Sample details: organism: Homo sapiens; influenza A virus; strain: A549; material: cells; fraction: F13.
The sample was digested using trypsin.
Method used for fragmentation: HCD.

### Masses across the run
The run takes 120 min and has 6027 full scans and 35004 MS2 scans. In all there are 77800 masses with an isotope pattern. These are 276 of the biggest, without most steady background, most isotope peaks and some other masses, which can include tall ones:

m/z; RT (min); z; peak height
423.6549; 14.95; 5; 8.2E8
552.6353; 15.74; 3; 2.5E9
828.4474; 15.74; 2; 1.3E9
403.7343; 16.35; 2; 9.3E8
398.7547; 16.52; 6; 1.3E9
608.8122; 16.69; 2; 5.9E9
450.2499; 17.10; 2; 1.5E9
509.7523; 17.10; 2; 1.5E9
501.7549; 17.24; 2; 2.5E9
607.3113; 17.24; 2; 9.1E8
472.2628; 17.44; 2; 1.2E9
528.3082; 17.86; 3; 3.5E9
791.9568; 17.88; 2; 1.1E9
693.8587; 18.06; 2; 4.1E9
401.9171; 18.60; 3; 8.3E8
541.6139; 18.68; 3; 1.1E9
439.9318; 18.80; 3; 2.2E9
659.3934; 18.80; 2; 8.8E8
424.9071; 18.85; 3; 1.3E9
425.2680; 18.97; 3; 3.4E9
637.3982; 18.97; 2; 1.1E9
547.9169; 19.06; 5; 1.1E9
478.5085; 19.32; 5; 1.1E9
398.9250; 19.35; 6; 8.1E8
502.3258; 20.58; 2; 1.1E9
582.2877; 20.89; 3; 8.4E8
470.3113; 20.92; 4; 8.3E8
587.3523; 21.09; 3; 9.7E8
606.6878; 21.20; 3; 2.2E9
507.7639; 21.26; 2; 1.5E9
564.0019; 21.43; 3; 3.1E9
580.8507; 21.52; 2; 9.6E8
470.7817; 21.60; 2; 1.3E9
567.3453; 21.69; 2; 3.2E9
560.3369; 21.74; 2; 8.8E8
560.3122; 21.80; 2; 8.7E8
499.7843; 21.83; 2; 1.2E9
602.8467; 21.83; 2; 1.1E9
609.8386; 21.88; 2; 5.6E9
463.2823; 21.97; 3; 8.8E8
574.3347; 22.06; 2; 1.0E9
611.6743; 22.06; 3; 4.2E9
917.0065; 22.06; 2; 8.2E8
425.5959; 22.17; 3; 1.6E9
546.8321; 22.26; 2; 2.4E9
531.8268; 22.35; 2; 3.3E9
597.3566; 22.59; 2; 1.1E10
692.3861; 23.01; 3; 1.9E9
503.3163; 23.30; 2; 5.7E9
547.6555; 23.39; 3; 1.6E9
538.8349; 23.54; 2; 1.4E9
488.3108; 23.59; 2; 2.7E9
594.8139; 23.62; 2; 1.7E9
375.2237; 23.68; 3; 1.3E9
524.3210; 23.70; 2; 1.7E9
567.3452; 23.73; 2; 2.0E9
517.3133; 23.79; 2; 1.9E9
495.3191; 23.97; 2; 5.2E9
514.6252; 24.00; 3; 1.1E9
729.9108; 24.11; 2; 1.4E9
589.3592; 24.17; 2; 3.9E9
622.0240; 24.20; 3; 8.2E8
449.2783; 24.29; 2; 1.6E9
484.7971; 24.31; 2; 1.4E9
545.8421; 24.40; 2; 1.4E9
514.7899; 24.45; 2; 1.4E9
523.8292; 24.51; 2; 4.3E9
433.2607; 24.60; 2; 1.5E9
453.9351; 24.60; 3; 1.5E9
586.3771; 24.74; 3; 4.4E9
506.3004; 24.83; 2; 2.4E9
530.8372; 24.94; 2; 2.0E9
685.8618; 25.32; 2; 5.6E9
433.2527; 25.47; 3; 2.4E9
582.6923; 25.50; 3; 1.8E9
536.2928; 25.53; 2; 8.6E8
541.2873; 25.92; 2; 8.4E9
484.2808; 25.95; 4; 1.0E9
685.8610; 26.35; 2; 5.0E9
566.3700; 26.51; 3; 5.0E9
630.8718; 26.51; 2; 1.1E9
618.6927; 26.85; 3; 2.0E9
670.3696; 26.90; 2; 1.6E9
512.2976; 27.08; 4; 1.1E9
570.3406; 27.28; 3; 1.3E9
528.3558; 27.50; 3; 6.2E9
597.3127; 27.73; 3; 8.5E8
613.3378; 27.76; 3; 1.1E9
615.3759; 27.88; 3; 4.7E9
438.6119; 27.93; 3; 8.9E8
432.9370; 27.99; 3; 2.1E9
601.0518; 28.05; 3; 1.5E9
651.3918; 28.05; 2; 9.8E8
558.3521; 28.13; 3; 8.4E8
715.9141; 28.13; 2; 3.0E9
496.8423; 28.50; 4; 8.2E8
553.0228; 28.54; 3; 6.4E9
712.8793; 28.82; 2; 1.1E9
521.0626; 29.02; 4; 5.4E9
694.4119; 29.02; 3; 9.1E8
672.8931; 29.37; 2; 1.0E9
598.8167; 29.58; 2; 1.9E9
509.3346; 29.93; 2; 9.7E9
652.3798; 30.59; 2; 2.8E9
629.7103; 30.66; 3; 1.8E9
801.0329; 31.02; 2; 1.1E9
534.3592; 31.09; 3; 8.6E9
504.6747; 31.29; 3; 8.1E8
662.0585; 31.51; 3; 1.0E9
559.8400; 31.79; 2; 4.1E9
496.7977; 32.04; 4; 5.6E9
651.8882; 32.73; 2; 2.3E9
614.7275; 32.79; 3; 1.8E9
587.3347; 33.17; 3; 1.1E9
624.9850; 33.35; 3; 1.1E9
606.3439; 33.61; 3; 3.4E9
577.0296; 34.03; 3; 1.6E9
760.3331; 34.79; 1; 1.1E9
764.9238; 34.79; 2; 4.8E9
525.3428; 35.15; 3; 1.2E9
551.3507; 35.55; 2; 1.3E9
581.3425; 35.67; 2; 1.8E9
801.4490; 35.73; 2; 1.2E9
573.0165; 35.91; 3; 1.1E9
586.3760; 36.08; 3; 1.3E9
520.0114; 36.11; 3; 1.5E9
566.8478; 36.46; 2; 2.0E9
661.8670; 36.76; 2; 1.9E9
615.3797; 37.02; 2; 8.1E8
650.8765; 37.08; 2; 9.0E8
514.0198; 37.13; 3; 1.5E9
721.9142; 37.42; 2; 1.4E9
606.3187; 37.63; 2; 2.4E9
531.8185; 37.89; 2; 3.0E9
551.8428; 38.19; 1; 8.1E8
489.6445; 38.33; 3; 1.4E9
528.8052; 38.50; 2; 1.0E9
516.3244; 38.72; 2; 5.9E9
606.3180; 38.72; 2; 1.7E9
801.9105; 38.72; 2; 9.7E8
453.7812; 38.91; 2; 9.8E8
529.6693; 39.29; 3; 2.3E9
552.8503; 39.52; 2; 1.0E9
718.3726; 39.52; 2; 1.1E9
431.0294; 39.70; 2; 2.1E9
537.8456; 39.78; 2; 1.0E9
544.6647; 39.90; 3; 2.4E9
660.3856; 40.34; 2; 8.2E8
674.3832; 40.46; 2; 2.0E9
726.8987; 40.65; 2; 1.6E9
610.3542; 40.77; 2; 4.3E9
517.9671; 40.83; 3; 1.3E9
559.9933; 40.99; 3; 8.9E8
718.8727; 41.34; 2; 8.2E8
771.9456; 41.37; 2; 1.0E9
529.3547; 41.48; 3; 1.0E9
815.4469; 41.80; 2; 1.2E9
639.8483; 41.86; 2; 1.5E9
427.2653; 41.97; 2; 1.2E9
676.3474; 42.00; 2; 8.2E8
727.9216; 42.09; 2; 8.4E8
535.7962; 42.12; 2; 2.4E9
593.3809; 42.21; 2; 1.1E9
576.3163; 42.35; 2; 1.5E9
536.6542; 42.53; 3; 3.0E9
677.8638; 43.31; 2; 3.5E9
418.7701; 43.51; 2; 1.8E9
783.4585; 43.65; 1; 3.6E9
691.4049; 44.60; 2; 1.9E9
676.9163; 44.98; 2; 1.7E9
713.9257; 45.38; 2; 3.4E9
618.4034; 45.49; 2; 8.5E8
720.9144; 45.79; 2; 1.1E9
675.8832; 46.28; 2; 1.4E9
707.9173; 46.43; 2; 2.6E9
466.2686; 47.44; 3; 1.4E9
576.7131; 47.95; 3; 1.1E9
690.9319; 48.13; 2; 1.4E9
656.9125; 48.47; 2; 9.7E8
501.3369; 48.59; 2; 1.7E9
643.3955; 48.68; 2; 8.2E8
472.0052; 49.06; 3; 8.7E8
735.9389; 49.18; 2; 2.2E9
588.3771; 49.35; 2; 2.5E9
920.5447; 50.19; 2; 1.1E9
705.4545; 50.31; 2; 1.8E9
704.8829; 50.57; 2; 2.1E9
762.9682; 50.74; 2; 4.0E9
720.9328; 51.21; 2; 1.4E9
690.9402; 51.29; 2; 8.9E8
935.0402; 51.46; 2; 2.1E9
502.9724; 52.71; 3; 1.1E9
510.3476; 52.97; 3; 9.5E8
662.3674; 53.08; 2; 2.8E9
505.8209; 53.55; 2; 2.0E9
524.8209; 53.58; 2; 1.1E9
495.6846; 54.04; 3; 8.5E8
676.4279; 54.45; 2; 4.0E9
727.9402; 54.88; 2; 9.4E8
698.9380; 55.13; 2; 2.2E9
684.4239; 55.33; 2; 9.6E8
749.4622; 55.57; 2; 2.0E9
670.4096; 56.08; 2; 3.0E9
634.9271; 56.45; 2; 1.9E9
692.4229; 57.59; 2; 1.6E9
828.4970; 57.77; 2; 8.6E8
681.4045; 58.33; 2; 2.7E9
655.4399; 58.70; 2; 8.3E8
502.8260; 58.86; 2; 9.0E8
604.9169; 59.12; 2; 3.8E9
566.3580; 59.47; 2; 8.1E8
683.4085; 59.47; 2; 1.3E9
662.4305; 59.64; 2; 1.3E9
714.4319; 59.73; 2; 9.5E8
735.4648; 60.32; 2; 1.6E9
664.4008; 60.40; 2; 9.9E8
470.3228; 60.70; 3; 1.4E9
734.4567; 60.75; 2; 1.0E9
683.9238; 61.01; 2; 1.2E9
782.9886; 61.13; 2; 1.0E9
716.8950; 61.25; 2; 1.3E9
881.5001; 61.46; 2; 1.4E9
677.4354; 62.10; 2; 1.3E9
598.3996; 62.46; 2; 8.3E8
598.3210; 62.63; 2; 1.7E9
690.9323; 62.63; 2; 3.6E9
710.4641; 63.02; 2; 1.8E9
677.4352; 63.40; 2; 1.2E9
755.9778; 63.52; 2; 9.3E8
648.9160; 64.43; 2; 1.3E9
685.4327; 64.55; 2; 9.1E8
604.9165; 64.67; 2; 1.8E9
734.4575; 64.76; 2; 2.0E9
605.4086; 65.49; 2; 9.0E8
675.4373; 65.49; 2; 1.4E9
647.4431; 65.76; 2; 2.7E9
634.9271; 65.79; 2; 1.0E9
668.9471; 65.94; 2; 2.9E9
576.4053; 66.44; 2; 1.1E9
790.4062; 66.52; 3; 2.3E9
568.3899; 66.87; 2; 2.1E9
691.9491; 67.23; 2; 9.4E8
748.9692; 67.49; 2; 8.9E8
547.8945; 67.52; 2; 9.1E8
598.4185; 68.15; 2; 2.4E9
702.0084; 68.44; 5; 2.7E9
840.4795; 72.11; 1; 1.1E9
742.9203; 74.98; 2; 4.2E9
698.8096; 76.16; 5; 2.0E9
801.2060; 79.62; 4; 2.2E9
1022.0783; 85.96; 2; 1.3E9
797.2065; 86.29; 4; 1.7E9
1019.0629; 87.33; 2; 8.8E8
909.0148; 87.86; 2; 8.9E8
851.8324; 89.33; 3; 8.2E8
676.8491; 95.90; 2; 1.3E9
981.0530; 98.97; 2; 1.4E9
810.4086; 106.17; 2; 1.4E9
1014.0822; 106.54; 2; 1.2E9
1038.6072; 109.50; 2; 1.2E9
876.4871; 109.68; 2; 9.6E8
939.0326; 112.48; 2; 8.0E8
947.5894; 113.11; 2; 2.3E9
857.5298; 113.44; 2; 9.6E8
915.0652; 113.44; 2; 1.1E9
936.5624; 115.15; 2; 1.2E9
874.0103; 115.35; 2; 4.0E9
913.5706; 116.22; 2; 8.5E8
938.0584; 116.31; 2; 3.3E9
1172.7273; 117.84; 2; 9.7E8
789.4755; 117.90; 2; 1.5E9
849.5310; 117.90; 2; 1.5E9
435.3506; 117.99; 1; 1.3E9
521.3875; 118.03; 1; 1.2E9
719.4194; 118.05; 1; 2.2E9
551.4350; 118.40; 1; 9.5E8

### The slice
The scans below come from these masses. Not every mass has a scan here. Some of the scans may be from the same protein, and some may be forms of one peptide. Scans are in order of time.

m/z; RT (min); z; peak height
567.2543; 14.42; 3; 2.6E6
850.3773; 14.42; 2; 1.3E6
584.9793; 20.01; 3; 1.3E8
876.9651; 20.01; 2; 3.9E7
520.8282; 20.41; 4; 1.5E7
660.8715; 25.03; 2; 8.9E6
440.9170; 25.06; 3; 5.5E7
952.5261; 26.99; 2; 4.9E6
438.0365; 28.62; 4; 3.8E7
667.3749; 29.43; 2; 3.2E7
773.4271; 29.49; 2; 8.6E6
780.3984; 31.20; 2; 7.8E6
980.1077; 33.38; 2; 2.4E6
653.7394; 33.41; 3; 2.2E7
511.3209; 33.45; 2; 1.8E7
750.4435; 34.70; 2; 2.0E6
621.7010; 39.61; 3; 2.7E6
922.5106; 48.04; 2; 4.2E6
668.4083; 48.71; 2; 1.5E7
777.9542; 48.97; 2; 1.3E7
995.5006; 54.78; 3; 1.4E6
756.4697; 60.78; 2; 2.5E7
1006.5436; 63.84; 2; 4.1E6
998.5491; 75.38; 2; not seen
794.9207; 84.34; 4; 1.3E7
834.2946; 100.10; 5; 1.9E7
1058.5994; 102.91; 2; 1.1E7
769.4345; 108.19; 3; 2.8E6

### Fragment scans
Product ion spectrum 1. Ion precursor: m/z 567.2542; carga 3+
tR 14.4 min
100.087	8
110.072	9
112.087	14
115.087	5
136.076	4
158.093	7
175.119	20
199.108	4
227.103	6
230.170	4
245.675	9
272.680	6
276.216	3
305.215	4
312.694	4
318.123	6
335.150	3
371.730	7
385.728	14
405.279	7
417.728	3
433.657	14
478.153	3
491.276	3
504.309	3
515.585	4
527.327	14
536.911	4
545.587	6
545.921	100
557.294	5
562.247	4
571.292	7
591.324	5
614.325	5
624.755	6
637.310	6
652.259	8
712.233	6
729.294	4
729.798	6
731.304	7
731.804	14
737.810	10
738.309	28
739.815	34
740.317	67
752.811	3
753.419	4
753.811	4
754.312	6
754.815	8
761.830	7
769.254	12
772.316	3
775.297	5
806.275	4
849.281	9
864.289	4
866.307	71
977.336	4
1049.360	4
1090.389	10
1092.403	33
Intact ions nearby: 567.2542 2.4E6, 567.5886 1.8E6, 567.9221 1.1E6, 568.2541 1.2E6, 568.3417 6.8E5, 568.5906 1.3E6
Identified fragments:
m/z 175.119: y1
m/z 335.150: y2
m/z 712.233: y5
m/z 769.254: y6
m/z 866.307: y7
m/z 433.657: y7++
m/z 1092.403: y9
m/z 624.755: y10++
m/z 417.728: b4++
m/z 158.093: y1-NH3
m/z 318.123: y2-NH3
m/z 478.153: y3-NH3
m/z 849.281: y7-NH3
m/z 977.336: y8-H2O
m/z 591.324: b2-NH3
m/z 754.312: b10-H2O++
m/z 754.815: b10-NH3++
m/z 545.921: parent-CH4SO+++
m/z 112.087: R-NH3 immonium
m/z 305.215: whole tag
Best hit: (tmtpro)-M(ox)RPEPGGC(cam)C(cam)C(cam)R - 0.99
Protein: Serine palmitoyltransferase 2 (SPTLC2, O15270)

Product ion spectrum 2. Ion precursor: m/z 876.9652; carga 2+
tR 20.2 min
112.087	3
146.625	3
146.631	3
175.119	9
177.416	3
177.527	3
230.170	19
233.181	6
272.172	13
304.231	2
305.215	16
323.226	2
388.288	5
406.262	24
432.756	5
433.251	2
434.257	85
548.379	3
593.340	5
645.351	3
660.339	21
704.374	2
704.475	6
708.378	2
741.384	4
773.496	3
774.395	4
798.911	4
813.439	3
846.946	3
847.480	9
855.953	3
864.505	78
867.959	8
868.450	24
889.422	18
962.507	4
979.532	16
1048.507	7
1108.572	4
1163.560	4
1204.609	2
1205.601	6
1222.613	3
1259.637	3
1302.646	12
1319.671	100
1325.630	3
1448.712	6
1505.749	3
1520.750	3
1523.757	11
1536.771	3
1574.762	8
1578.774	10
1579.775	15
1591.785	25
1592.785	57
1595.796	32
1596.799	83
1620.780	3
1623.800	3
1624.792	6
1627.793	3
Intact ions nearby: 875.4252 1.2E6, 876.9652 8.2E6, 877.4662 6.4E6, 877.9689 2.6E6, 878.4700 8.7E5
Identified fragments:
m/z 175.119: y1
m/z 272.172: y2
m/z 704.475: y3
m/z 864.505: y4
m/z 432.756: y4++
m/z 979.532: y5
m/z 1108.572: y6
m/z 1222.613: y7
m/z 1319.671: y8
m/z 660.339: y8++
m/z 434.257: b1
m/z 645.351: b3
m/z 774.395: b4
m/z 889.422: b5
m/z 741.384: b7++
m/z 847.480: y4-NH3
m/z 962.507: y5-NH3
m/z 1204.609: y7-H2O
m/z 1205.601: y7-NH3
m/z 1302.646: y8-NH3
m/z 406.262: a1
m/z 867.959: parent-H2O++
m/z 868.450: parent-NH3++
m/z 593.340: internal C(cam)K(tmtpro)
m/z 1048.507: internal PNEDC(cam)K(tmtpro)
m/z 112.087: R-NH3 immonium
m/z 305.215: whole tag
Best hit: (tmtpro)-EPNEDC(cam)K(tmtpro)PR - 0.99
Protein: Catenin delta-1 (CTNND1, O60716)

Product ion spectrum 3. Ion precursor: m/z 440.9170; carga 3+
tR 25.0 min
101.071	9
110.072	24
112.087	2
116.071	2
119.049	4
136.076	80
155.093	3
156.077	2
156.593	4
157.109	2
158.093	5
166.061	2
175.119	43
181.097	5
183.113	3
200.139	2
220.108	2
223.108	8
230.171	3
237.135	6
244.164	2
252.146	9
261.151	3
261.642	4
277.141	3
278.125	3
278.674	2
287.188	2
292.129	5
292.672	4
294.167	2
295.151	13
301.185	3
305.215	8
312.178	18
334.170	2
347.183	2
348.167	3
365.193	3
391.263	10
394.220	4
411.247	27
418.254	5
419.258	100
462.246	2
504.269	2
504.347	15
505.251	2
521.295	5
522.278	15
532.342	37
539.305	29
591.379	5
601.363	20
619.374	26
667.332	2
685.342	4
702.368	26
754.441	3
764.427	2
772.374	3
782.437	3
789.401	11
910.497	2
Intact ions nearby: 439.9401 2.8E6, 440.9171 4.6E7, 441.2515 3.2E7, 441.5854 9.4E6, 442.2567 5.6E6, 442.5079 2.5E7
Identified fragments:
m/z 175.119: y1
m/z 312.178: y2
m/z 156.593: y2++
m/z 411.247: y3
m/z 539.305: y4
m/z 702.368: y5
m/z 789.401: y6
m/z 419.258: b1
m/z 532.342: b2
m/z 619.374: b3
m/z 782.437: b4
m/z 910.497: b5
m/z 157.109: y1-H2O
m/z 158.093: y1-NH3
m/z 294.167: y2-H2O
m/z 295.151: y2-NH3
m/z 394.220: y3-NH3
m/z 521.295: y4-H2O
m/z 522.278: y4-NH3
m/z 261.642: y4-NH3++
m/z 685.342: y5-NH3
m/z 772.374: y6-NH3
m/z 601.363: b3-H2O
m/z 764.427: b4-H2O
m/z 391.263: a1
m/z 504.347: a2
m/z 591.379: a3
m/z 754.441: a4
m/z 237.135: internal VH
m/z 292.129: internal YQ
m/z 365.193: internal QVH
m/z 101.071: Q immonium
m/z 110.072: H immonium
m/z 112.087: R-NH3 immonium
m/z 136.076: Y immonium
m/z 305.215: whole tag
Best hit: (tmtpro)-NLSYQVHR - 0.99
Protein: Catenin delta-1 (CTNND1, O60716)

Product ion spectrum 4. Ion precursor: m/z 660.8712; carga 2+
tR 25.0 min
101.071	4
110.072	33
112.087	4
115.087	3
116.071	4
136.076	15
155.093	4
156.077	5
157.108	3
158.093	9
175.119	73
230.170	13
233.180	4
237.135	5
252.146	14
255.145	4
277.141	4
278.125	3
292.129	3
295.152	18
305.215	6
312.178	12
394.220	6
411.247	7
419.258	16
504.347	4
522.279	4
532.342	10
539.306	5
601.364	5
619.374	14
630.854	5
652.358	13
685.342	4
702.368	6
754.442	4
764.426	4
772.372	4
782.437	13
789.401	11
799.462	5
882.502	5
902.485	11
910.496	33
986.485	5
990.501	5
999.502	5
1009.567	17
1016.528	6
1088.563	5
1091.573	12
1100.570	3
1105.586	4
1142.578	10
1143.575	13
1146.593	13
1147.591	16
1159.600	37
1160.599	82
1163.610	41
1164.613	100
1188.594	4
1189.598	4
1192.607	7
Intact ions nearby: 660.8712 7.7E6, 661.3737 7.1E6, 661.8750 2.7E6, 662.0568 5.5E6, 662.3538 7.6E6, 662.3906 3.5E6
The same neutral mass as scan 3, in a different charge state and at about the same time. Shared peaks include that scan's b4, b5, y1, y2, y3, y4, y5 and y6.
Identified fragments:
m/z 175.119: y1
m/z 312.178: y2
m/z 411.247: y3
m/z 539.306: y4
m/z 702.368: y5
m/z 789.401: y6
m/z 902.485: y7
m/z 419.258: b1
m/z 532.342: b2
m/z 619.374: b3
m/z 782.437: b4
m/z 910.496: b5
m/z 1009.567: b6
m/z 157.108: y1-H2O
m/z 158.093: y1-NH3
m/z 295.152: y2-NH3
m/z 394.220: y3-NH3
m/z 522.279: y4-NH3
m/z 685.342: y5-NH3
m/z 772.372: y6-NH3
m/z 601.364: b3-H2O
m/z 764.426: b4-H2O
m/z 504.347: a2
m/z 754.442: a4
m/z 882.502: a5
m/z 652.358: parent-NH3++
m/z 237.135: internal VH
m/z 292.129: internal YQ
m/z 101.071: Q immonium
m/z 110.072: H immonium
m/z 112.087: R-NH3 immonium
m/z 136.076: Y immonium
m/z 305.215: whole tag
Best hit: (tmtpro)-NLSYQVHR - 0.99
Protein: Catenin delta-1 (CTNND1, O60716)

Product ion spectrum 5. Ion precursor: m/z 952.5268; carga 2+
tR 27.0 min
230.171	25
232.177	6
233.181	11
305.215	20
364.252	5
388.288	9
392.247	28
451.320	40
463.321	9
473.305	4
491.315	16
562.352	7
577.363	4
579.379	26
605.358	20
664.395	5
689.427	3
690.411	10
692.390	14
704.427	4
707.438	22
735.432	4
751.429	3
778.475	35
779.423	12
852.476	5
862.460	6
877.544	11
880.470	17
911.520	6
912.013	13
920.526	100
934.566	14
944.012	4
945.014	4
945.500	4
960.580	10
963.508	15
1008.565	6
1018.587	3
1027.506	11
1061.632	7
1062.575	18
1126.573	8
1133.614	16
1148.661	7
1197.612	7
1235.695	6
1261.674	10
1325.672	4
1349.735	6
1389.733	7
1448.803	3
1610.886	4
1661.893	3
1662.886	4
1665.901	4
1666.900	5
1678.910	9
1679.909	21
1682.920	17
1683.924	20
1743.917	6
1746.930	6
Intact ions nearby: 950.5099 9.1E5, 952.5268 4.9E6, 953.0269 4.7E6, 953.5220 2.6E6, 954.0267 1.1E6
Identified fragments:
m/z 451.320: y1
m/z 579.379: y2
m/z 707.438: y3
m/z 778.475: y4
m/z 877.544: y5
m/z 392.247: b1
m/z 491.315: b2
m/z 605.358: b3
m/z 692.390: b4
m/z 779.423: b5
m/z 880.470: b6
m/z 1027.506: b7
m/z 1126.573: b8
m/z 1197.612: b9
m/z 1325.672: b10
m/z 562.352: y2-NH3
m/z 689.427: y3-H2O
m/z 690.411: y3-NH3
m/z 960.580: y6-CH4SO
m/z 1061.632: y7-CH4SO
m/z 1148.661: y8-CH4SO
m/z 1235.695: y9-CH4SO
m/z 1349.735: y10-CH4SO
m/z 1448.803: y11-CH4SO
m/z 473.305: b2-H2O
m/z 862.460: b6-H2O
m/z 963.508: b7-CH4SO
m/z 1062.575: b8-CH4SO
m/z 1133.614: b9-CH4SO
m/z 1261.674: b10-CH4SO
m/z 1389.733: b11-CH4SO
m/z 364.252: a1
m/z 463.321: a2
m/z 577.363: a3
m/z 664.395: a4
m/z 751.429: a5
m/z 852.476: a6
m/z 920.526: parent-CH4SO++
m/z 944.012: parent-NH3++
m/z 305.215: whole tag
Best hit: (tmtpro)-SVNSSTM(ox)VAQQK(tmtpro) - 0.99
Protein: Septin-7 (SEPTIN7, Q16181)

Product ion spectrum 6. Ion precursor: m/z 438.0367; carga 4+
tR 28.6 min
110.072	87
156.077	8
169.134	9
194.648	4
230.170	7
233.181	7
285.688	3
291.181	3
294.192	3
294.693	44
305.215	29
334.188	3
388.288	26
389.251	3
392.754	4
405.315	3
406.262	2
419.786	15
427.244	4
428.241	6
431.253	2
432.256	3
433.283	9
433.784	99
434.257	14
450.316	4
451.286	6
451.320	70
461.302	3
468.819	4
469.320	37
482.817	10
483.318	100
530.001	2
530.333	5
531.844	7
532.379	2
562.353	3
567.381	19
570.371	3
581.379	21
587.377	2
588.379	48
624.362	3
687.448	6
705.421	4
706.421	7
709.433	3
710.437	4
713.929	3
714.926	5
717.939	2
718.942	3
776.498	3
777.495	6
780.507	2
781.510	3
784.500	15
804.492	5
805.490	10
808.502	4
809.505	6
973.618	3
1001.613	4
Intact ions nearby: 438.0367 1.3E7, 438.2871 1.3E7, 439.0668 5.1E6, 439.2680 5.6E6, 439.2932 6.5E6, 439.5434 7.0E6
Identified fragments:
m/z 451.320: y1
m/z 588.379: y2
m/z 294.693: y2++
m/z 687.448: y3
m/z 784.500: y4
m/z 392.754: y4++
m/z 434.257: b1
m/z 433.784: b2++
m/z 483.318: b3++
m/z 531.844: b4++
m/z 581.379: b5++
m/z 570.371: y2-H2O
m/z 406.262: a1
m/z 334.188: internal PVH
m/z 532.379: internal K(tmtpro)V
m/z 110.072: H immonium
m/z 305.215: whole tag
Best hit: (tmtpro)-EK(tmtpro)VPVHK(tmtpro) - 0.99
Protein: Peroxisomal carnitine O-octanoyltransferase (CROT, Q9UKG9)

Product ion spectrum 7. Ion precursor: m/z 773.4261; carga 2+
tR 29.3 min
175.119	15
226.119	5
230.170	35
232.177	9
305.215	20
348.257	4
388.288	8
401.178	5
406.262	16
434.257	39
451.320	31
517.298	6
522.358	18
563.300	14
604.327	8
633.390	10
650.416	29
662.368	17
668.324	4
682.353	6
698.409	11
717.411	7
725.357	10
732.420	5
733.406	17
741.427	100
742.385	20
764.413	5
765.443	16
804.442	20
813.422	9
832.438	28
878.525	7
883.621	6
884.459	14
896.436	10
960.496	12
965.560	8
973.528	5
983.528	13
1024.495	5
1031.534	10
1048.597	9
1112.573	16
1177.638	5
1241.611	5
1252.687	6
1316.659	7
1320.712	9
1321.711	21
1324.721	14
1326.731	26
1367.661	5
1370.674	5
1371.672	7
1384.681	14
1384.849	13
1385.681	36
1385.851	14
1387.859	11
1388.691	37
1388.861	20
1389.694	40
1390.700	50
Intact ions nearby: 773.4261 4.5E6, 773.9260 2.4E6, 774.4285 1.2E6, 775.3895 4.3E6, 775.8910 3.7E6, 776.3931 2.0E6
Identified fragments:
m/z 451.320: y1
m/z 522.358: y2
m/z 650.416: y3
m/z 765.443: y4
m/z 878.525: y5
m/z 965.560: y6
m/z 434.257: b1
m/z 668.324: b3
m/z 896.436: b5
m/z 1024.495: b6
m/z 633.390: y3-NH3
m/z 1048.597: y7-CH4SO
m/z 517.298: b2-CH4SO
m/z 604.327: b3-CH4SO
m/z 717.411: b4-CH4SO
m/z 832.438: b5-CH4SO
m/z 960.496: b6-CH4SO
m/z 1031.534: b7-CH4SO
m/z 406.262: a1
m/z 741.427: parent-CH4SO++
m/z 305.215: whole tag
Best hit: (tmtpro)-EM(ox)SIDQAK(tmtpro) - 0.99
Protein: Solute carrier family 12 member 2 (SLC12A2, P55011)

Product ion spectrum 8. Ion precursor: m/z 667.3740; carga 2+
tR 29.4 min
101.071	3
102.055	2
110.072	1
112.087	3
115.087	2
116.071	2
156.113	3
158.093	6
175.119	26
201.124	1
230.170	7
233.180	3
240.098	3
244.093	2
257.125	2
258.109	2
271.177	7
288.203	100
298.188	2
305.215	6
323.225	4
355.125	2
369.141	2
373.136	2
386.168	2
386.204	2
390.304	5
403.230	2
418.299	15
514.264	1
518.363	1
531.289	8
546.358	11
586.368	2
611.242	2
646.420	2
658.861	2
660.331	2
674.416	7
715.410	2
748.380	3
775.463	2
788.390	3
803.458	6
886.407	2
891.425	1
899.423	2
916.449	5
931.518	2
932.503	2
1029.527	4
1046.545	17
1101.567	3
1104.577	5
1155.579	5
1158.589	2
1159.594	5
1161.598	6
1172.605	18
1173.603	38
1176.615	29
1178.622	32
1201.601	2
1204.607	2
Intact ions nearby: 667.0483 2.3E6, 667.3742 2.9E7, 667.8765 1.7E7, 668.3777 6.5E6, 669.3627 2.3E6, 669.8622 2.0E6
Identified fragments:
m/z 175.119: y1
m/z 288.203: y2
m/z 403.230: y3
m/z 531.289: y4
m/z 660.331: y5
m/z 788.390: y6
m/z 916.449: y7
m/z 418.299: b1
m/z 546.358: b2
m/z 674.416: b3
m/z 803.458: b4
m/z 931.518: b5
m/z 1046.545: b6
m/z 158.093: y1-NH3
m/z 271.177: y2-NH3
m/z 386.204: y3-NH3
m/z 514.264: y4-NH3
m/z 899.423: y7-NH3
m/z 1029.527: b6-NH3
m/z 390.304: a1
m/z 518.363: a2
m/z 646.420: a3
m/z 775.463: a4
m/z 658.861: parent-NH3++
m/z 240.098: internal QE-H2O
m/z 244.093: internal QD
m/z 257.125: internal QQ
m/z 258.109: internal QE
m/z 355.125: internal EQD-H2O
m/z 373.136: internal EQD
m/z 386.168: internal QQE
m/z 101.071: Q immonium
m/z 102.055: E immonium
m/z 112.087: R-NH3 immonium
m/z 305.215: whole tag
Best hit: (tmtpro)-LQQEQDLR - 0.99
Protein: PH-interacting protein (PHIP, Q8WWQ0)

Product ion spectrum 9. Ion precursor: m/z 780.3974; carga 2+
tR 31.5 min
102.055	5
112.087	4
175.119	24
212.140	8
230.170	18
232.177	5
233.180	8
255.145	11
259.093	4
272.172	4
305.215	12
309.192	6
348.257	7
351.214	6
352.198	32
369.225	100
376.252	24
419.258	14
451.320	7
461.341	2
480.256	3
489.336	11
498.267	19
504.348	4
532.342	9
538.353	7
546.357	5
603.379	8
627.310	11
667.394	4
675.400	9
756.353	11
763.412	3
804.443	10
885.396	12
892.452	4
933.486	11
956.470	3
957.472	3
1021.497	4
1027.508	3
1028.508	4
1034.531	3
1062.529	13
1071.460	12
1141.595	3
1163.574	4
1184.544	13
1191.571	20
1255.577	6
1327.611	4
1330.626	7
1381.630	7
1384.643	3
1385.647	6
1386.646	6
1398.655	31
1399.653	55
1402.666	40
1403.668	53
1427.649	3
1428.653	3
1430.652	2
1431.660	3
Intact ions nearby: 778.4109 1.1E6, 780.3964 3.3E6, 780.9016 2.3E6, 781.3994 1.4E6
Identified fragments:
m/z 175.119: y1
m/z 272.172: y2
m/z 369.225: y3
m/z 498.267: y4
m/z 627.310: y5
m/z 756.353: y6
m/z 885.396: y7
m/z 1071.460: y9
m/z 1184.544: y10
m/z 376.252: b1
m/z 489.336: b2
m/z 546.357: b3
m/z 675.400: b4
m/z 804.443: b5
m/z 933.486: b6
m/z 1062.529: b7
m/z 1191.571: b8
m/z 255.145: y2-NH3
m/z 351.214: y3-H2O
m/z 352.198: y3-NH3
m/z 480.256: y4-H2O
m/z 348.257: a1
m/z 461.341: a2
m/z 1034.531: a7
m/z 1163.574: a8
m/z 259.093: internal EE
m/z 102.055: E immonium
m/z 112.087: R-NH3 immonium
m/z 305.215: whole tag
Best hit: (tmtpro)-ALGEEEEEPPR - 0.99
Protein: Zinc finger protein 428 (ZNF428, Q96B54)
Apparently also in the isolation window: (tmtpro)-NLAC(cam)EESK(tmtpro)/2 at m/z 779.92, with y1 451.320, b2 532.342, y2 538.353, b3 603.379, y3 667.394, b4 763.412, b5 892.452, y5 956.470, b6 1021.497, y6 1027.508

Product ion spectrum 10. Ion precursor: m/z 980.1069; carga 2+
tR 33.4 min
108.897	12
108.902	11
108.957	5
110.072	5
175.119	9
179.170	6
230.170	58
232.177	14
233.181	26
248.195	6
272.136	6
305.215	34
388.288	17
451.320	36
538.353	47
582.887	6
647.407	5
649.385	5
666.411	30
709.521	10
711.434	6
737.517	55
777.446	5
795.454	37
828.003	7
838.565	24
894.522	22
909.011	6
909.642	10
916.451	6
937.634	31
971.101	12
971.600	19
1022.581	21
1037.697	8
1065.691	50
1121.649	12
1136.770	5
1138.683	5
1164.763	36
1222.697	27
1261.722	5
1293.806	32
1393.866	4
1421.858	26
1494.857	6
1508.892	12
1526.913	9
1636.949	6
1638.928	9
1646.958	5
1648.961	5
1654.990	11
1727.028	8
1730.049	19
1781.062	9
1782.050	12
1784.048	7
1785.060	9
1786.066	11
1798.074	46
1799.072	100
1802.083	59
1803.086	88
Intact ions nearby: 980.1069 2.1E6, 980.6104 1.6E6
Identified fragments:
m/z 451.320: y1
m/z 538.353: y2
m/z 666.411: y3
m/z 795.454: y4
m/z 894.522: y5
m/z 1022.581: y6
m/z 1121.649: y7
m/z 1222.697: y8
m/z 737.517: b1
m/z 838.565: b2
m/z 937.634: b3
m/z 1065.691: b4
m/z 1164.763: b5
m/z 582.887: b5++
m/z 1293.806: b6
m/z 647.407: b6++
m/z 1421.858: b7
m/z 711.434: b7++
m/z 1508.892: b8
m/z 649.385: y3-NH3
m/z 777.446: y4-H2O
m/z 709.521: a1
m/z 909.642: a3
m/z 1037.697: a4
m/z 1136.770: a5
m/z 1393.866: a7
m/z 971.101: parent-H2O++
m/z 971.600: parent-NH3++
m/z 305.215: whole tag
Best hit: (tmtpro)-K(tmtpro)TVQVEQSK(tmtpro) - 0.99
Protein: Septin-7 (SEPTIN7, Q16181)

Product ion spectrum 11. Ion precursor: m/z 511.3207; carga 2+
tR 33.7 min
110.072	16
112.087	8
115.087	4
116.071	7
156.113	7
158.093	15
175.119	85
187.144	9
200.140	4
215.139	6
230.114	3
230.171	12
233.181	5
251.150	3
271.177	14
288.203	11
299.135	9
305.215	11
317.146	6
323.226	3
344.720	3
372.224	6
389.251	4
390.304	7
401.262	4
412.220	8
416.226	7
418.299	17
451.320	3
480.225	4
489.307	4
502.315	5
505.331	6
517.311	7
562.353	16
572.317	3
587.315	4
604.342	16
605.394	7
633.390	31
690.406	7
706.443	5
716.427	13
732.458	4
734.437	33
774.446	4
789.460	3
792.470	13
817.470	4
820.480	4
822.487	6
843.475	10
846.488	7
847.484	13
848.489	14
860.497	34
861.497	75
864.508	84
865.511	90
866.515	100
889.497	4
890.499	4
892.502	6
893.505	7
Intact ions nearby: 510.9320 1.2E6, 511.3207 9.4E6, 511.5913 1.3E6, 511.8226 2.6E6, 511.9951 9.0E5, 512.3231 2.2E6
Identified fragments:
m/z 175.119: y1
m/z 288.203: y2
m/z 389.251: y3
m/z 517.311: y5
m/z 604.342: y6
m/z 418.299: b1
m/z 505.331: b2
m/z 562.353: b3
m/z 633.390: b4
m/z 734.437: b5
m/z 158.093: y1-NH3
m/z 271.177: y2-NH3
m/z 372.224: y3-NH3
m/z 587.315: y6-NH3
m/z 716.427: b5-H2O
m/z 390.304: a1
m/z 605.394: a4
m/z 706.443: a5
m/z 502.315: parent-H2O++
m/z 230.114: internal GAT
m/z 317.146: internal SGAT
m/z 112.087: R-NH3 immonium
m/z 305.215: whole tag
Best hit: (tmtpro)-LSGATIR - 0.99
Protein: Serine palmitoyltransferase 2 (SPTLC2, O15270) (or a close relative)

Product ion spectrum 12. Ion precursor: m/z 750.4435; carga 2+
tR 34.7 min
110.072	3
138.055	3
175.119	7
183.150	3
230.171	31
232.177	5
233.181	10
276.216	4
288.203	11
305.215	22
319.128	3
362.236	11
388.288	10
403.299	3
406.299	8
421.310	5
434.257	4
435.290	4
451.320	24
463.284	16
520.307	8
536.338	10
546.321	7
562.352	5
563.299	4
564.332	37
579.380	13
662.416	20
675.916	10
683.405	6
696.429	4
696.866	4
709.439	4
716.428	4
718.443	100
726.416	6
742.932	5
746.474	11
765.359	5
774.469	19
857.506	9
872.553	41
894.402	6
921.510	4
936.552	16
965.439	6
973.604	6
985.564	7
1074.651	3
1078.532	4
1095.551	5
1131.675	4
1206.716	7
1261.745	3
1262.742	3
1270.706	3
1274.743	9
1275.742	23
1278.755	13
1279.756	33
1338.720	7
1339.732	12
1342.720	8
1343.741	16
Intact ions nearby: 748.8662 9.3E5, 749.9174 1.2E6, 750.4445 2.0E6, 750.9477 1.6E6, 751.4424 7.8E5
Identified fragments:
m/z 451.320: y1
m/z 579.380: y2
m/z 726.416: y3
m/z 936.552: y5
m/z 362.236: b1
m/z 463.284: b2
m/z 564.332: b3
m/z 774.469: b5
m/z 921.510: b6
m/z 562.352: y2-NH3
m/z 662.416: y3-CH4SO
m/z 872.553: y5-CH4SO
m/z 973.604: y6-CH4SO
m/z 1074.651: y7-CH4SO
m/z 546.321: b3-H2O
m/z 857.506: b6-CH4SO
m/z 985.564: b7-CH4SO
m/z 435.290: a2
m/z 536.338: a3
m/z 746.474: a5
m/z 718.443: parent-CH4SO++
m/z 305.215: whole tag
Best hit: (tmtpro)-GTTPLM(ox)QK(tmtpro) - 0.99
Protein: a variant or close relative of Catenin delta-1 (CTNND1, O60716)

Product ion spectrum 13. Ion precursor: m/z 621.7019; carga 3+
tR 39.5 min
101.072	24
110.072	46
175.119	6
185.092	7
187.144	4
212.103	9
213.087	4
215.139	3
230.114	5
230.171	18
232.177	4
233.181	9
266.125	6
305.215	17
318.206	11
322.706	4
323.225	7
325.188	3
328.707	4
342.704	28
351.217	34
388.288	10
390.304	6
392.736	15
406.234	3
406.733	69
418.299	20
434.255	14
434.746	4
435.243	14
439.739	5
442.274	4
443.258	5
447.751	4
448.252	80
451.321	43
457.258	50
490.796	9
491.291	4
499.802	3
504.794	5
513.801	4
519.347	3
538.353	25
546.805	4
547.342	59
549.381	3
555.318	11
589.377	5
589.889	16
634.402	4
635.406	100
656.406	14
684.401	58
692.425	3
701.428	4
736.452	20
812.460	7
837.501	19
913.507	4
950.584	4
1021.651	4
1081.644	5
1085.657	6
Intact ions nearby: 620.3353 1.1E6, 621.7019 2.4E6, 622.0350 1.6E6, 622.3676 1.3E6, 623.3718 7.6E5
Identified fragments:
m/z 451.321: y1
m/z 538.353: y2
m/z 635.406: y3
m/z 318.206: y3++
m/z 736.452: y4
m/z 837.501: y5
m/z 950.584: y6
m/z 418.299: b1
m/z 547.342: b2
m/z 684.401: b3
m/z 342.704: b3++
m/z 812.460: b4
m/z 406.733: b4++
m/z 913.507: b5
m/z 457.258: b5++
m/z 513.801: b6++
m/z 448.252: b5-H2O++
m/z 504.794: b6-H2O++
m/z 555.318: b7-H2O++
m/z 390.304: a1
m/z 519.347: a2
m/z 656.406: a3
m/z 185.092: internal PS
m/z 187.144: internal TI-CO
m/z 212.103: internal QT-H2O
m/z 215.139: internal TI
m/z 230.114: internal QT
m/z 266.125: internal HQ
m/z 101.072: Q immonium
m/z 110.072: H immonium
m/z 305.215: whole tag
Best hit: (tmtpro)-IEHQTITTPSK(tmtpro) - 0.99
Protein: Replication factor C subunit 3 (RFC3, P40938)

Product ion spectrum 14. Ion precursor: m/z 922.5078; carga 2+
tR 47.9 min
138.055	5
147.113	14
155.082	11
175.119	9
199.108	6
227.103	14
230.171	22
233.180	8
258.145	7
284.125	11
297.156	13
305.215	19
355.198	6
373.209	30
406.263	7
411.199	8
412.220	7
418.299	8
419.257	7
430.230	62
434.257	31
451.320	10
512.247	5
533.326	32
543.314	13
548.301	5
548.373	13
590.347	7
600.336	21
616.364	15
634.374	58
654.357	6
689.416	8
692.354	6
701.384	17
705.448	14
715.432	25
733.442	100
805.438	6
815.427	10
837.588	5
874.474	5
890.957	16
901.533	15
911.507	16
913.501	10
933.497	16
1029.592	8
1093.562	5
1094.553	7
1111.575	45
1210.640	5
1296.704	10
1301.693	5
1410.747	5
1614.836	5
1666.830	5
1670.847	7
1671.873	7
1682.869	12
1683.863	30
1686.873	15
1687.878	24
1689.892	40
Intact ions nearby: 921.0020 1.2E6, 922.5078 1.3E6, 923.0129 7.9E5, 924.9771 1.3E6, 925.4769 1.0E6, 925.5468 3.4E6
Identified fragments:
m/z 175.119: y1
m/z 911.507: y9
m/z 1296.704: y13
m/z 419.257: b1
m/z 548.301: b2
m/z 692.354: b4
m/z 805.438: b5
m/z 933.497: b6
m/z 913.501: parent-H2O++
m/z 305.215: whole tag
Best hit: (tmtpro)-NEGSLQPAVQIGNGR - 0.90
Protein: Alpha-1,3-mannosyl-glycoprotein 4-beta-N-acetylglucosaminyltransferase A (MGAT4A, Q9UM21)

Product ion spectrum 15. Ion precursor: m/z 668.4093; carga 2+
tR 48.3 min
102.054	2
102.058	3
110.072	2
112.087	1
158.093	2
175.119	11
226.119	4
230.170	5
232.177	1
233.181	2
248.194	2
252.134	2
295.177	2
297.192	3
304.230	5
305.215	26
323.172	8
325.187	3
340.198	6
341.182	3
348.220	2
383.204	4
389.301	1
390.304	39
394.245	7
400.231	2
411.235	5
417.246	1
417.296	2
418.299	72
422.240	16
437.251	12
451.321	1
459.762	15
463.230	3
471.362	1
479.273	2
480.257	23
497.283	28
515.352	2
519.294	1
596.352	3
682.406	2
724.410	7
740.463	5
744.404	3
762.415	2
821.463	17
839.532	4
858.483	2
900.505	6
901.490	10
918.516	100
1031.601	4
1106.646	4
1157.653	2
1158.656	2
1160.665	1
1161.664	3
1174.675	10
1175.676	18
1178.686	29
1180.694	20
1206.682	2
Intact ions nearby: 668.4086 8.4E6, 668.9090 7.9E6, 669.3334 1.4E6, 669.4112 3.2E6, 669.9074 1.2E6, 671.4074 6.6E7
Identified fragments:
m/z 175.119: y1
m/z 400.231: y4
m/z 497.283: y5
m/z 596.352: y6
m/z 724.410: y8
m/z 821.463: y9
m/z 411.235: y9++
m/z 918.516: y10
m/z 459.762: y10++
m/z 418.299: b1
m/z 515.352: b2
m/z 740.463: b5
m/z 839.532: b6
m/z 158.093: y1-NH3
m/z 383.204: y4-NH3
m/z 480.257: y5-NH3
m/z 901.490: y10-NH3
m/z 390.304: a1
m/z 226.119: internal PGA
m/z 252.134: internal PPG
m/z 323.172: internal PPGA
m/z 325.187: internal PGAV
m/z 422.240: internal PPGAV
m/z 519.294: internal PPGAVP
m/z 112.087: R-NH3 immonium
m/z 305.215: whole tag
Best hit: (tmtpro)-LPPGAVPPGAR - 0.99
Protein: Proteasome inhibitor PI31 subunit (PSMF1, Q92530)

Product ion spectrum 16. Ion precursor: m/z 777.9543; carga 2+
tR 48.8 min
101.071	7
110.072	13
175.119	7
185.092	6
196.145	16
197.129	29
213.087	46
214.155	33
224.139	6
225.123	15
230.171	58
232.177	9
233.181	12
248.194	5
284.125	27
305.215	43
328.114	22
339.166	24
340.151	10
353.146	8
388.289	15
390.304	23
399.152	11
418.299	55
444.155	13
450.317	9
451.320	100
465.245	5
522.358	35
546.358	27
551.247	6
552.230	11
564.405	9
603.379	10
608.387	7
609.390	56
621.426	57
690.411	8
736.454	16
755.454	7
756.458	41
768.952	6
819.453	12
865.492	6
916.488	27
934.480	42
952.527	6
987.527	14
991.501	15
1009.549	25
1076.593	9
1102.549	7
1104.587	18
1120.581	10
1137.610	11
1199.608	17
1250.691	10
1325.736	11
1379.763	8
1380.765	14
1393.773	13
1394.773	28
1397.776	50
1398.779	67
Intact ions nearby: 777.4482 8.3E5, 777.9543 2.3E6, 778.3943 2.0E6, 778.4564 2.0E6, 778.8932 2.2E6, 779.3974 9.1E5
Identified fragments:
m/z 451.320: y1
m/z 564.405: y2
m/z 621.426: y3
m/z 736.454: y4
m/z 865.492: y5
m/z 952.527: y6
m/z 1009.549: y7
m/z 1137.610: y8
m/z 418.299: b1
m/z 546.358: b2
m/z 603.379: b3
m/z 690.411: b4
m/z 819.453: b5
m/z 934.480: b6
m/z 991.501: b7
m/z 1104.587: b8
m/z 1120.581: y8-NH3
m/z 390.304: a1
m/z 1076.593: a8
m/z 768.952: parent-H2O++
m/z 101.071: Q immonium
m/z 305.215: whole tag
Best hit: (tmtpro)-LQGSEDGLK(tmtpro) - 0.99
Protein: RUN and FYVE domain-containing protein 2 (RUFY2, Q8WXA3)

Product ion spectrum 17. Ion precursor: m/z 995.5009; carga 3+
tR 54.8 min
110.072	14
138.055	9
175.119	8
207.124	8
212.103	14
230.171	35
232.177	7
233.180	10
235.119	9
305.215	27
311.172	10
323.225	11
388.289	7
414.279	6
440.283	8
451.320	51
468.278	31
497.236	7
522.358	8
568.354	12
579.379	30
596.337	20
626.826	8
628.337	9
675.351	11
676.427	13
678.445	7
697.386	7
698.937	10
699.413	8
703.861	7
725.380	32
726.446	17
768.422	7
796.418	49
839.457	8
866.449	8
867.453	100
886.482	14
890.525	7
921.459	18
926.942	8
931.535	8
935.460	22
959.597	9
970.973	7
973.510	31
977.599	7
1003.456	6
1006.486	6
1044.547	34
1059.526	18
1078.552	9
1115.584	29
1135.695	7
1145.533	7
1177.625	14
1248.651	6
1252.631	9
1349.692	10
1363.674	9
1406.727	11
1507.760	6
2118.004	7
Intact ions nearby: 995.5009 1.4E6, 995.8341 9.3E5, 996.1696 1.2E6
Identified fragments:
m/z 451.320: y1
m/z 522.358: y2
m/z 579.379: y3
m/z 726.446: y4
m/z 886.482: y5
m/z 973.510: y6
m/z 1044.547: y7
m/z 1115.584: y8
m/z 1252.631: y9
m/z 626.826: y9++
m/z 1349.692: y10
m/z 675.351: y10++
m/z 1406.727: y11
m/z 703.861: y11++
m/z 1507.760: y12
m/z 1059.526: y18++
m/z 468.278: b1
m/z 596.337: b2
m/z 725.380: b3
m/z 796.418: b4
m/z 867.453: b5
m/z 1078.552: b7
m/z 1177.625: b8
m/z 1248.651: b9
m/z 1363.674: b10
m/z 935.460: b15++
m/z 970.973: b16++
m/z 1006.486: b17++
m/z 926.942: b15-NH3++
m/z 440.283: a1
m/z 697.386: a3
m/z 768.422: a4
m/z 839.457: a5
m/z 207.124: internal PH-CO
m/z 212.103: internal PN
m/z 235.119: internal PH
m/z 311.172: internal PNV
m/z 497.236: internal PNVAN(deam)
m/z 110.072: H immonium
m/z 305.215: whole tag
Best hit: (tmtpro)-YQEAAPNVAN(deam)NTGPHAASC(cam)FGAK(tmtpro) - 0.75; alternatively (tmtpro)-YQEAAPNVANN(deam)TGPHAASC(cam)FGAK(tmtpro) - 0.20
Protein: Catenin delta-1 (CTNND1, O60716)

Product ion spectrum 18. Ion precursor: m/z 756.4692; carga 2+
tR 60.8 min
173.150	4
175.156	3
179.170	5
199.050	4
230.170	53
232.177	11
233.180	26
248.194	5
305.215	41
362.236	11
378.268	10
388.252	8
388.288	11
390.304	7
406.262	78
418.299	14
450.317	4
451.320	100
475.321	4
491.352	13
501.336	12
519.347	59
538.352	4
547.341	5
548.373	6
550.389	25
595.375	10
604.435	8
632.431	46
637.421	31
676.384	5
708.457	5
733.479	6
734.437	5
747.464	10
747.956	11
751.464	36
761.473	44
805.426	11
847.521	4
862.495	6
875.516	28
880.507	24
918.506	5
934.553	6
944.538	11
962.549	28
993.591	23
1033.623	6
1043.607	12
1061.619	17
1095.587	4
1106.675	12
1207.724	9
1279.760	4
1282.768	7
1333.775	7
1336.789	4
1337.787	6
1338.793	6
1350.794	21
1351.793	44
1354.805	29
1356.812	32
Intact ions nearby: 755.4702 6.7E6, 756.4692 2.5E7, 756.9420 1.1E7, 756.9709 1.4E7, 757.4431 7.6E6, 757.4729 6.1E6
Identified fragments:
m/z 451.320: y1
m/z 550.389: y2
m/z 637.421: y3
m/z 751.464: y4
m/z 880.507: y5
m/z 993.591: y6
m/z 1106.675: y7
m/z 406.262: b1
m/z 519.347: b2
m/z 632.431: b3
m/z 761.473: b4
m/z 875.516: b5
m/z 962.549: b6
m/z 1061.619: b7
m/z 734.437: y4-NH3
m/z 862.495: y5-H2O
m/z 501.336: b2-H2O
m/z 944.538: b6-H2O
m/z 1043.607: b7-H2O
m/z 378.268: a1
m/z 491.352: a2
m/z 604.435: a3
m/z 733.479: a4
m/z 847.521: a5
m/z 934.553: a6
m/z 1033.623: a7
m/z 747.464: parent-H2O++
m/z 747.956: parent-NH3++
m/z 305.215: whole tag
Best hit: (tmtpro)-TILENSVK(tmtpro) - 0.99
Protein: PH-interacting protein (PHIP, Q8WWQ0)

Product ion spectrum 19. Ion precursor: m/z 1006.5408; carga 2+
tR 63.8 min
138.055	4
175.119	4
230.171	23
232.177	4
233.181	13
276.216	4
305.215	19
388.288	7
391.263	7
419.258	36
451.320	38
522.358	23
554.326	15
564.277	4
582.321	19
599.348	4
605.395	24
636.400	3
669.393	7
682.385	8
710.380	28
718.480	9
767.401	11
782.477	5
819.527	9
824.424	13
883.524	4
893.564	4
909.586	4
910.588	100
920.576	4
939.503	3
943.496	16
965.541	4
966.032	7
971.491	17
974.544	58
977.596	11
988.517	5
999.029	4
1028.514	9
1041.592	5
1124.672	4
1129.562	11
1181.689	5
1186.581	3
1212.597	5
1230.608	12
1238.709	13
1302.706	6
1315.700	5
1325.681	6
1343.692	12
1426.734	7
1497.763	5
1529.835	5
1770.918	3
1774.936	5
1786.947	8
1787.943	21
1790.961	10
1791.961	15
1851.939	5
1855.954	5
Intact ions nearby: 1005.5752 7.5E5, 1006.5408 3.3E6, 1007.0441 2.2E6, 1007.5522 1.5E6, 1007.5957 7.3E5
Identified fragments:
m/z 451.320: y1
m/z 522.358: y2
m/z 669.393: y3
m/z 782.477: y4
m/z 883.524: y5
m/z 1041.592: y7
m/z 1302.706: y10
m/z 419.258: b1
m/z 582.321: b2
m/z 710.380: b3
m/z 767.401: b4
m/z 824.424: b5
m/z 971.491: b6
m/z 1028.514: b7
m/z 1129.562: b8
m/z 1230.608: b9
m/z 1343.692: b10
m/z 605.395: y3-CH4SO
m/z 718.480: y4-CH4SO
m/z 819.527: y5-CH4SO
m/z 920.576: y6-CH4SO
m/z 977.596: y7-CH4SO
m/z 1124.672: y8-CH4SO
m/z 1181.689: y9-CH4SO
m/z 1238.709: y10-CH4SO
m/z 1529.835: y12-CH4SO
m/z 1212.597: b9-H2O
m/z 1325.681: b10-H2O
m/z 1426.734: b11-CH4SO
m/z 1497.763: b12-CH4SO
m/z 391.263: a1
m/z 554.326: a2
m/z 682.385: a3
m/z 943.496: a6
m/z 1315.700: a10
m/z 974.544: parent-CH4SO++
m/z 305.215: whole tag
Best hit: (tmtpro)-NYQGGFGTTLM(ox)AK(tmtpro) - 0.99
Protein: 3-hydroxyisobutyrate dehydrogenase, mitochondrial (HIBADH, P31937)

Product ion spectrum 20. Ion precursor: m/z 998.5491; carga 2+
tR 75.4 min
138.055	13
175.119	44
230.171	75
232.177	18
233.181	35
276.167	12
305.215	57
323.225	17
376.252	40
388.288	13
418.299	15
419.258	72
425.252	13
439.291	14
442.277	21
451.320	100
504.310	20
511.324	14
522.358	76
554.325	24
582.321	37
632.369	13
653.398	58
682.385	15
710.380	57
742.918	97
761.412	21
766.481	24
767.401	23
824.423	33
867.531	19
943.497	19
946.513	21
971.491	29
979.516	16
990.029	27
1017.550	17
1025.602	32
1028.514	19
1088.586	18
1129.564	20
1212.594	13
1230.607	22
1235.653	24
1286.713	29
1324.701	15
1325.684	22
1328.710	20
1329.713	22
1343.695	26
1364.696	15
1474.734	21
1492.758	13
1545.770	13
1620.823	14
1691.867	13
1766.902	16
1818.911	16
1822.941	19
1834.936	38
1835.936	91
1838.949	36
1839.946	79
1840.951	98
Against scan 19, this peptide measures about 15.98 Da lighter. The peaks in common include scan 19's b5, b6, b7, b8, b9, b10, y1 and y2. Moved by the same mass: scan 19's y3 to 653.398, y4 to 766.481, y5 to 867.531, y7 to 1025.602, y10 to 1286.713.
Identified fragments:
m/z 451.320: y1
m/z 522.358: y2
m/z 653.398: y3
m/z 766.481: y4
m/z 867.531: y5
m/z 1025.602: y7
m/z 1286.713: y10
m/z 419.258: b1
m/z 582.321: b2
m/z 710.380: b3
m/z 767.401: b4
m/z 824.423: b5
m/z 971.491: b6
m/z 1028.514: b7
m/z 1129.564: b8
m/z 1230.607: b9
m/z 1343.695: b10
m/z 1474.734: b11
m/z 1545.770: b12
m/z 1212.594: b9-H2O
m/z 1325.684: b10-H2O
m/z 554.325: a2
m/z 682.385: a3
m/z 943.497: a6
m/z 990.029: parent-NH3++
m/z 305.215: whole tag
Best hit: (tmtpro)-NYQGGFGTTLMAK(tmtpro) - 0.99
Protein: 3-hydroxyisobutyrate dehydrogenase, mitochondrial (HIBADH, P31937)

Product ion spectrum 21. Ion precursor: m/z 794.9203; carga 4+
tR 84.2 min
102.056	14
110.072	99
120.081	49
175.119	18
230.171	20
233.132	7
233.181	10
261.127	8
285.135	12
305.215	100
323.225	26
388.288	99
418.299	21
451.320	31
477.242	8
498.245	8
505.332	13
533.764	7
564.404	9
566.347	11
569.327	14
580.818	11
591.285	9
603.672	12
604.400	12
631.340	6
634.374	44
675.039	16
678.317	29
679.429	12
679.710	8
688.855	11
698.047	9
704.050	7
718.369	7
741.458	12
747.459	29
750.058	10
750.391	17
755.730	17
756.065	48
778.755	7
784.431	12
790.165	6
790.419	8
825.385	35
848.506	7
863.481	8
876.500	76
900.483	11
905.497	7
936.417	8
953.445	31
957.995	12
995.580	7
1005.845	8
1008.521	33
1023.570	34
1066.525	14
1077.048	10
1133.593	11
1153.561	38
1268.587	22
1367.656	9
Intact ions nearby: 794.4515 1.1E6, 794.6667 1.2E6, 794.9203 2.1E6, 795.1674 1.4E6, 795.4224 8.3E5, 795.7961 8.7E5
Identified fragments:
m/z 175.119: y1
m/z 477.242: y4
m/z 591.285: y5
m/z 678.317: y6
m/z 825.385: y7
m/z 953.445: y8
m/z 1066.525: y9
m/z 533.764: y9++
m/z 1153.561: y10
m/z 1268.587: y11
m/z 1367.656: y12
m/z 900.483: y13++
m/z 957.995: y14++
m/z 1008.521: y15++
m/z 1077.048: y16++
m/z 718.369: y16+++
m/z 418.299: b1
m/z 505.332: b2
m/z 634.374: b3
m/z 747.459: b4
m/z 876.500: b5
m/z 1023.570: b6
m/z 580.818: b7++
m/z 631.340: b8++
m/z 688.855: b9++
m/z 603.672: b10+++
m/z 675.039: b12+++
m/z 704.050: b13+++
m/z 784.431: b15+++
m/z 936.417: y8-NH3
m/z 848.506: a5
m/z 995.580: a6
m/z 790.165: parent-H2O++++
m/z 790.419: parent-NH3++++
m/z 285.135: internal FH
m/z 102.056: E immonium
m/z 110.072: H immonium
m/z 120.081: F immonium
m/z 305.215: whole tag
Best hit: (tmtpro)-ISELEFHTDK(tmtpro)VDSIQFSNTSNR with an M+1 precursor - 0.99
Protein: PH-interacting protein (PHIP, Q8WWQ0)

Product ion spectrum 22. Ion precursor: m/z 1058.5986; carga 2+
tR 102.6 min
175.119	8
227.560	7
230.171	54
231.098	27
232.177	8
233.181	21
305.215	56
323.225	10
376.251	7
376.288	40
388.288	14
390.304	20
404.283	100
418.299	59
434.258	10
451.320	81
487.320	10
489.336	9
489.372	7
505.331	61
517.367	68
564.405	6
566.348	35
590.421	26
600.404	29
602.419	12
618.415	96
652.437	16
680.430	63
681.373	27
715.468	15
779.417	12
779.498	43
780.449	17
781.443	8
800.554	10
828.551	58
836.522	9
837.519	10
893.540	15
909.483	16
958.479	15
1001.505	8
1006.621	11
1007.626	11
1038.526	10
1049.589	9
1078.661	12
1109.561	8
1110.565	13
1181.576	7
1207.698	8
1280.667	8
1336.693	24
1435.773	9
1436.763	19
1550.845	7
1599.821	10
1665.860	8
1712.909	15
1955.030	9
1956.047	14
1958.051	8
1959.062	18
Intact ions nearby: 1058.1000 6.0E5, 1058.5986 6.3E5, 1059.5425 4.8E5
Identified fragments:
m/z 451.320: y1
m/z 566.348: y2
m/z 681.373: y3
m/z 780.449: y4
m/z 909.483: y5
m/z 1038.526: y6
m/z 1109.561: y7
m/z 1336.693: y10
m/z 1435.773: y11
m/z 404.283: b1
m/z 517.367: b2
m/z 680.430: b3
m/z 779.498: b4
m/z 836.522: b5
m/z 893.540: b6
m/z 1006.621: b7
m/z 376.288: a1
m/z 489.372: a2
m/z 652.437: a3
m/z 1049.589: parent-NH3++
m/z 305.215: whole tag
m/z 837.519: b5 isotope
m/z 1007.626: b7 isotope
m/z 1110.565: y7 isotope
Best hit: (tmtpro)-VLYVGGLAEEVDDK(tmtpro) with an M+1 precursor - 0.99
Protein: Peptidyl-prolyl cis-trans isomerase E (PPIE, Q9UNP9)

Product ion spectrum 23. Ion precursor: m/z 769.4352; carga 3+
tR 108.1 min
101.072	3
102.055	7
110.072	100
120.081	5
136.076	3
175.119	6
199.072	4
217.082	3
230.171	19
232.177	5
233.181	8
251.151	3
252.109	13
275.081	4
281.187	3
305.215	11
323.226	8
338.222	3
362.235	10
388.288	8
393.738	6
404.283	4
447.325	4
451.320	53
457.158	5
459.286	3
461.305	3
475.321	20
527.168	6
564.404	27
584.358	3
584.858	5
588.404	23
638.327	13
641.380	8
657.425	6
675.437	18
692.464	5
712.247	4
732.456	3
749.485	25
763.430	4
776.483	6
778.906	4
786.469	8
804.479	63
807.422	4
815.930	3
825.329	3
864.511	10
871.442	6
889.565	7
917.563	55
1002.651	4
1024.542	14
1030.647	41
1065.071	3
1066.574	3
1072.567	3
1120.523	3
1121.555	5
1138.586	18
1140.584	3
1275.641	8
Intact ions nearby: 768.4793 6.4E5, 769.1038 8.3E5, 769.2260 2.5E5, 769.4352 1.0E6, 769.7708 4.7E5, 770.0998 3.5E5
Identified fragments:
m/z 451.320: y1
m/z 564.404: y2
m/z 692.464: y3
m/z 749.485: y4
m/z 864.511: y5
m/z 1024.542: y6
m/z 1138.586: y7
m/z 1275.641: y8
m/z 638.327: y8++
m/z 815.930: y11++
m/z 362.235: b1
m/z 475.321: b2
m/z 588.404: b3
m/z 675.437: b4
m/z 804.479: b5
m/z 917.563: b6
m/z 1030.647: b7
m/z 584.358: b8++
m/z 641.380: b9++
m/z 778.906: b11++
m/z 807.422: b12++
m/z 871.442: b13++
m/z 338.222: y3-NH3++
m/z 732.456: y4-NH3
m/z 1121.555: y7-NH3
m/z 657.425: b4-H2O
m/z 786.469: b5-H2O
m/z 447.325: a2
m/z 776.483: a5
m/z 889.565: a6
m/z 1002.651: a7
m/z 763.430: parent-NH3+++
m/z 199.072: internal SE-H2O
m/z 217.082: internal SE
m/z 251.151: internal LH
m/z 252.109: internal HN
m/z 275.081: internal NC(cam)
m/z 527.168: internal HNC(cam)D
m/z 101.072: Q immonium
m/z 102.055: E immonium
m/z 110.072: H immonium
m/z 305.215: whole tag
m/z 584.858: b8++ isotope
Best hit: (tmtpro)-GLLSELLHNC(cam)DGQLK(tmtpro) with an M+1 precursor - 0.99
Protein: Replication factor C subunit 3 (RFC3, P40938)

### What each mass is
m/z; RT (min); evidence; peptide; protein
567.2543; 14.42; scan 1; (tmtpro)-M(ox)RPEPGGC(cam)C(cam)C(cam)R; SPTLC2
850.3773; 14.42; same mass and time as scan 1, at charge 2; (tmtpro)-M(ox)RPEPGGC(cam)C(cam)C(cam)R; SPTLC2
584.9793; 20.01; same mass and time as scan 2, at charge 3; (tmtpro)-EPNEDC(cam)K(tmtpro)PR; CTNND1
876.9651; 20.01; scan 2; (tmtpro)-EPNEDC(cam)K(tmtpro)PR; CTNND1
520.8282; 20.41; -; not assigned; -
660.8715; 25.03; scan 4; (tmtpro)-NLSYQVHR; CTNND1
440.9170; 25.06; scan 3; (tmtpro)-NLSYQVHR; CTNND1
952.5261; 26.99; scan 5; (tmtpro)-SVNSSTM(ox)VAQQK(tmtpro); SEPTIN7
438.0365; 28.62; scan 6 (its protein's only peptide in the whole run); (tmtpro)-EK(tmtpro)VPVHK(tmtpro); CROT (rests on one peptide)
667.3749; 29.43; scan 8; (tmtpro)-LQQEQDLR; PHIP
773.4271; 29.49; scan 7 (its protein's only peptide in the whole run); (tmtpro)-EM(ox)SIDQAK(tmtpro); SLC12A2 (rests on one peptide)
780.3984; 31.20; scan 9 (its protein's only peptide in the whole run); (tmtpro)-ALGEEEEEPPR; ZNF428 (rests on one peptide)
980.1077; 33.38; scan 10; (tmtpro)-K(tmtpro)TVQVEQSK(tmtpro); SEPTIN7
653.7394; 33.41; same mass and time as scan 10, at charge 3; (tmtpro)-K(tmtpro)TVQVEQSK(tmtpro); SEPTIN7
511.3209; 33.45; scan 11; (tmtpro)-LSGATIR; SPTLC2 (or a close relative)
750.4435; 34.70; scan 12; (tmtpro)-GTTPLM(ox)QK(tmtpro); a variant or close relative of CTNND1
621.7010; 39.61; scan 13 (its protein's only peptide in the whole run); (tmtpro)-IEHQTITTPSK(tmtpro); RFC3 (rests on one peptide)
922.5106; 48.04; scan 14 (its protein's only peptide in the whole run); (tmtpro)-NEGSLQPAVQIGNGR; MGAT4A (rests on one peptide)
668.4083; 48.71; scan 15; (tmtpro)-LPPGAVPPGAR; PSMF1
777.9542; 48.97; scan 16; (tmtpro)-LQGSEDGLK(tmtpro); RUFY2
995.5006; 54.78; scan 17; (tmtpro)-YQEAAPNVAN(deam)NTGPHAASC(cam)FGAK(tmtpro) (site uncertain); CTNND1
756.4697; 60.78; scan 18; (tmtpro)-TILENSVK(tmtpro); PHIP
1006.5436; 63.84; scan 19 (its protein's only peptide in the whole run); (tmtpro)-NYQGGFGTTLM(ox)AK(tmtpro); HIBADH (rests on one peptide)
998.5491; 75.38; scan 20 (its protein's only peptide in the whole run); (tmtpro)-NYQGGFGTTLMAK(tmtpro); HIBADH (rests on one peptide)
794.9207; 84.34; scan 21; (tmtpro)-ISELEFHTDK(tmtpro)VDSIQFSNTSNR with an M+1 precursor; PHIP
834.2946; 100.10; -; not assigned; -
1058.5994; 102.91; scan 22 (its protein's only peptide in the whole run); (tmtpro)-VLYVGGLAEEVDDK(tmtpro) with an M+1 precursor; PPIE (rests on one peptide)
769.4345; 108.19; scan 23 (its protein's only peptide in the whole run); (tmtpro)-GLLSELLHNC(cam)DGQLK(tmtpro) with an M+1 precursor; RFC3 (rests on one peptide)

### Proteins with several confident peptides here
- Scans 1 and 11: 2 peptides of Serine palmitoyltransferase 2 (SPTLC2, O15270). These scans cover residues 1-11 and 272-278 of its 562 residues. 1 of the peptides could also come from a close relative.
- Scans 2, 3, 4, 12 and 17: 4 peptides of Catenin delta-1 (CTNND1, O60716) or of its close relatives.
- Scans 5 and 10: 2 peptides of Septin-7 (SEPTIN7, Q16181). These scans cover residues 14-25 and 89-97 of its 437 residues.
- Scans 8, 18 and 21: 3 peptides of PH-interacting protein (PHIP, Q8WWQ0). These scans cover residues 358-379, 650-657 and 1543-1550 of its 1821 residues.
- Scans 13 and 23: 2 peptides of Replication factor C subunit 3 (RFC3, P40938). These scans cover residues 69-79 and 294-308 of its 356 residues.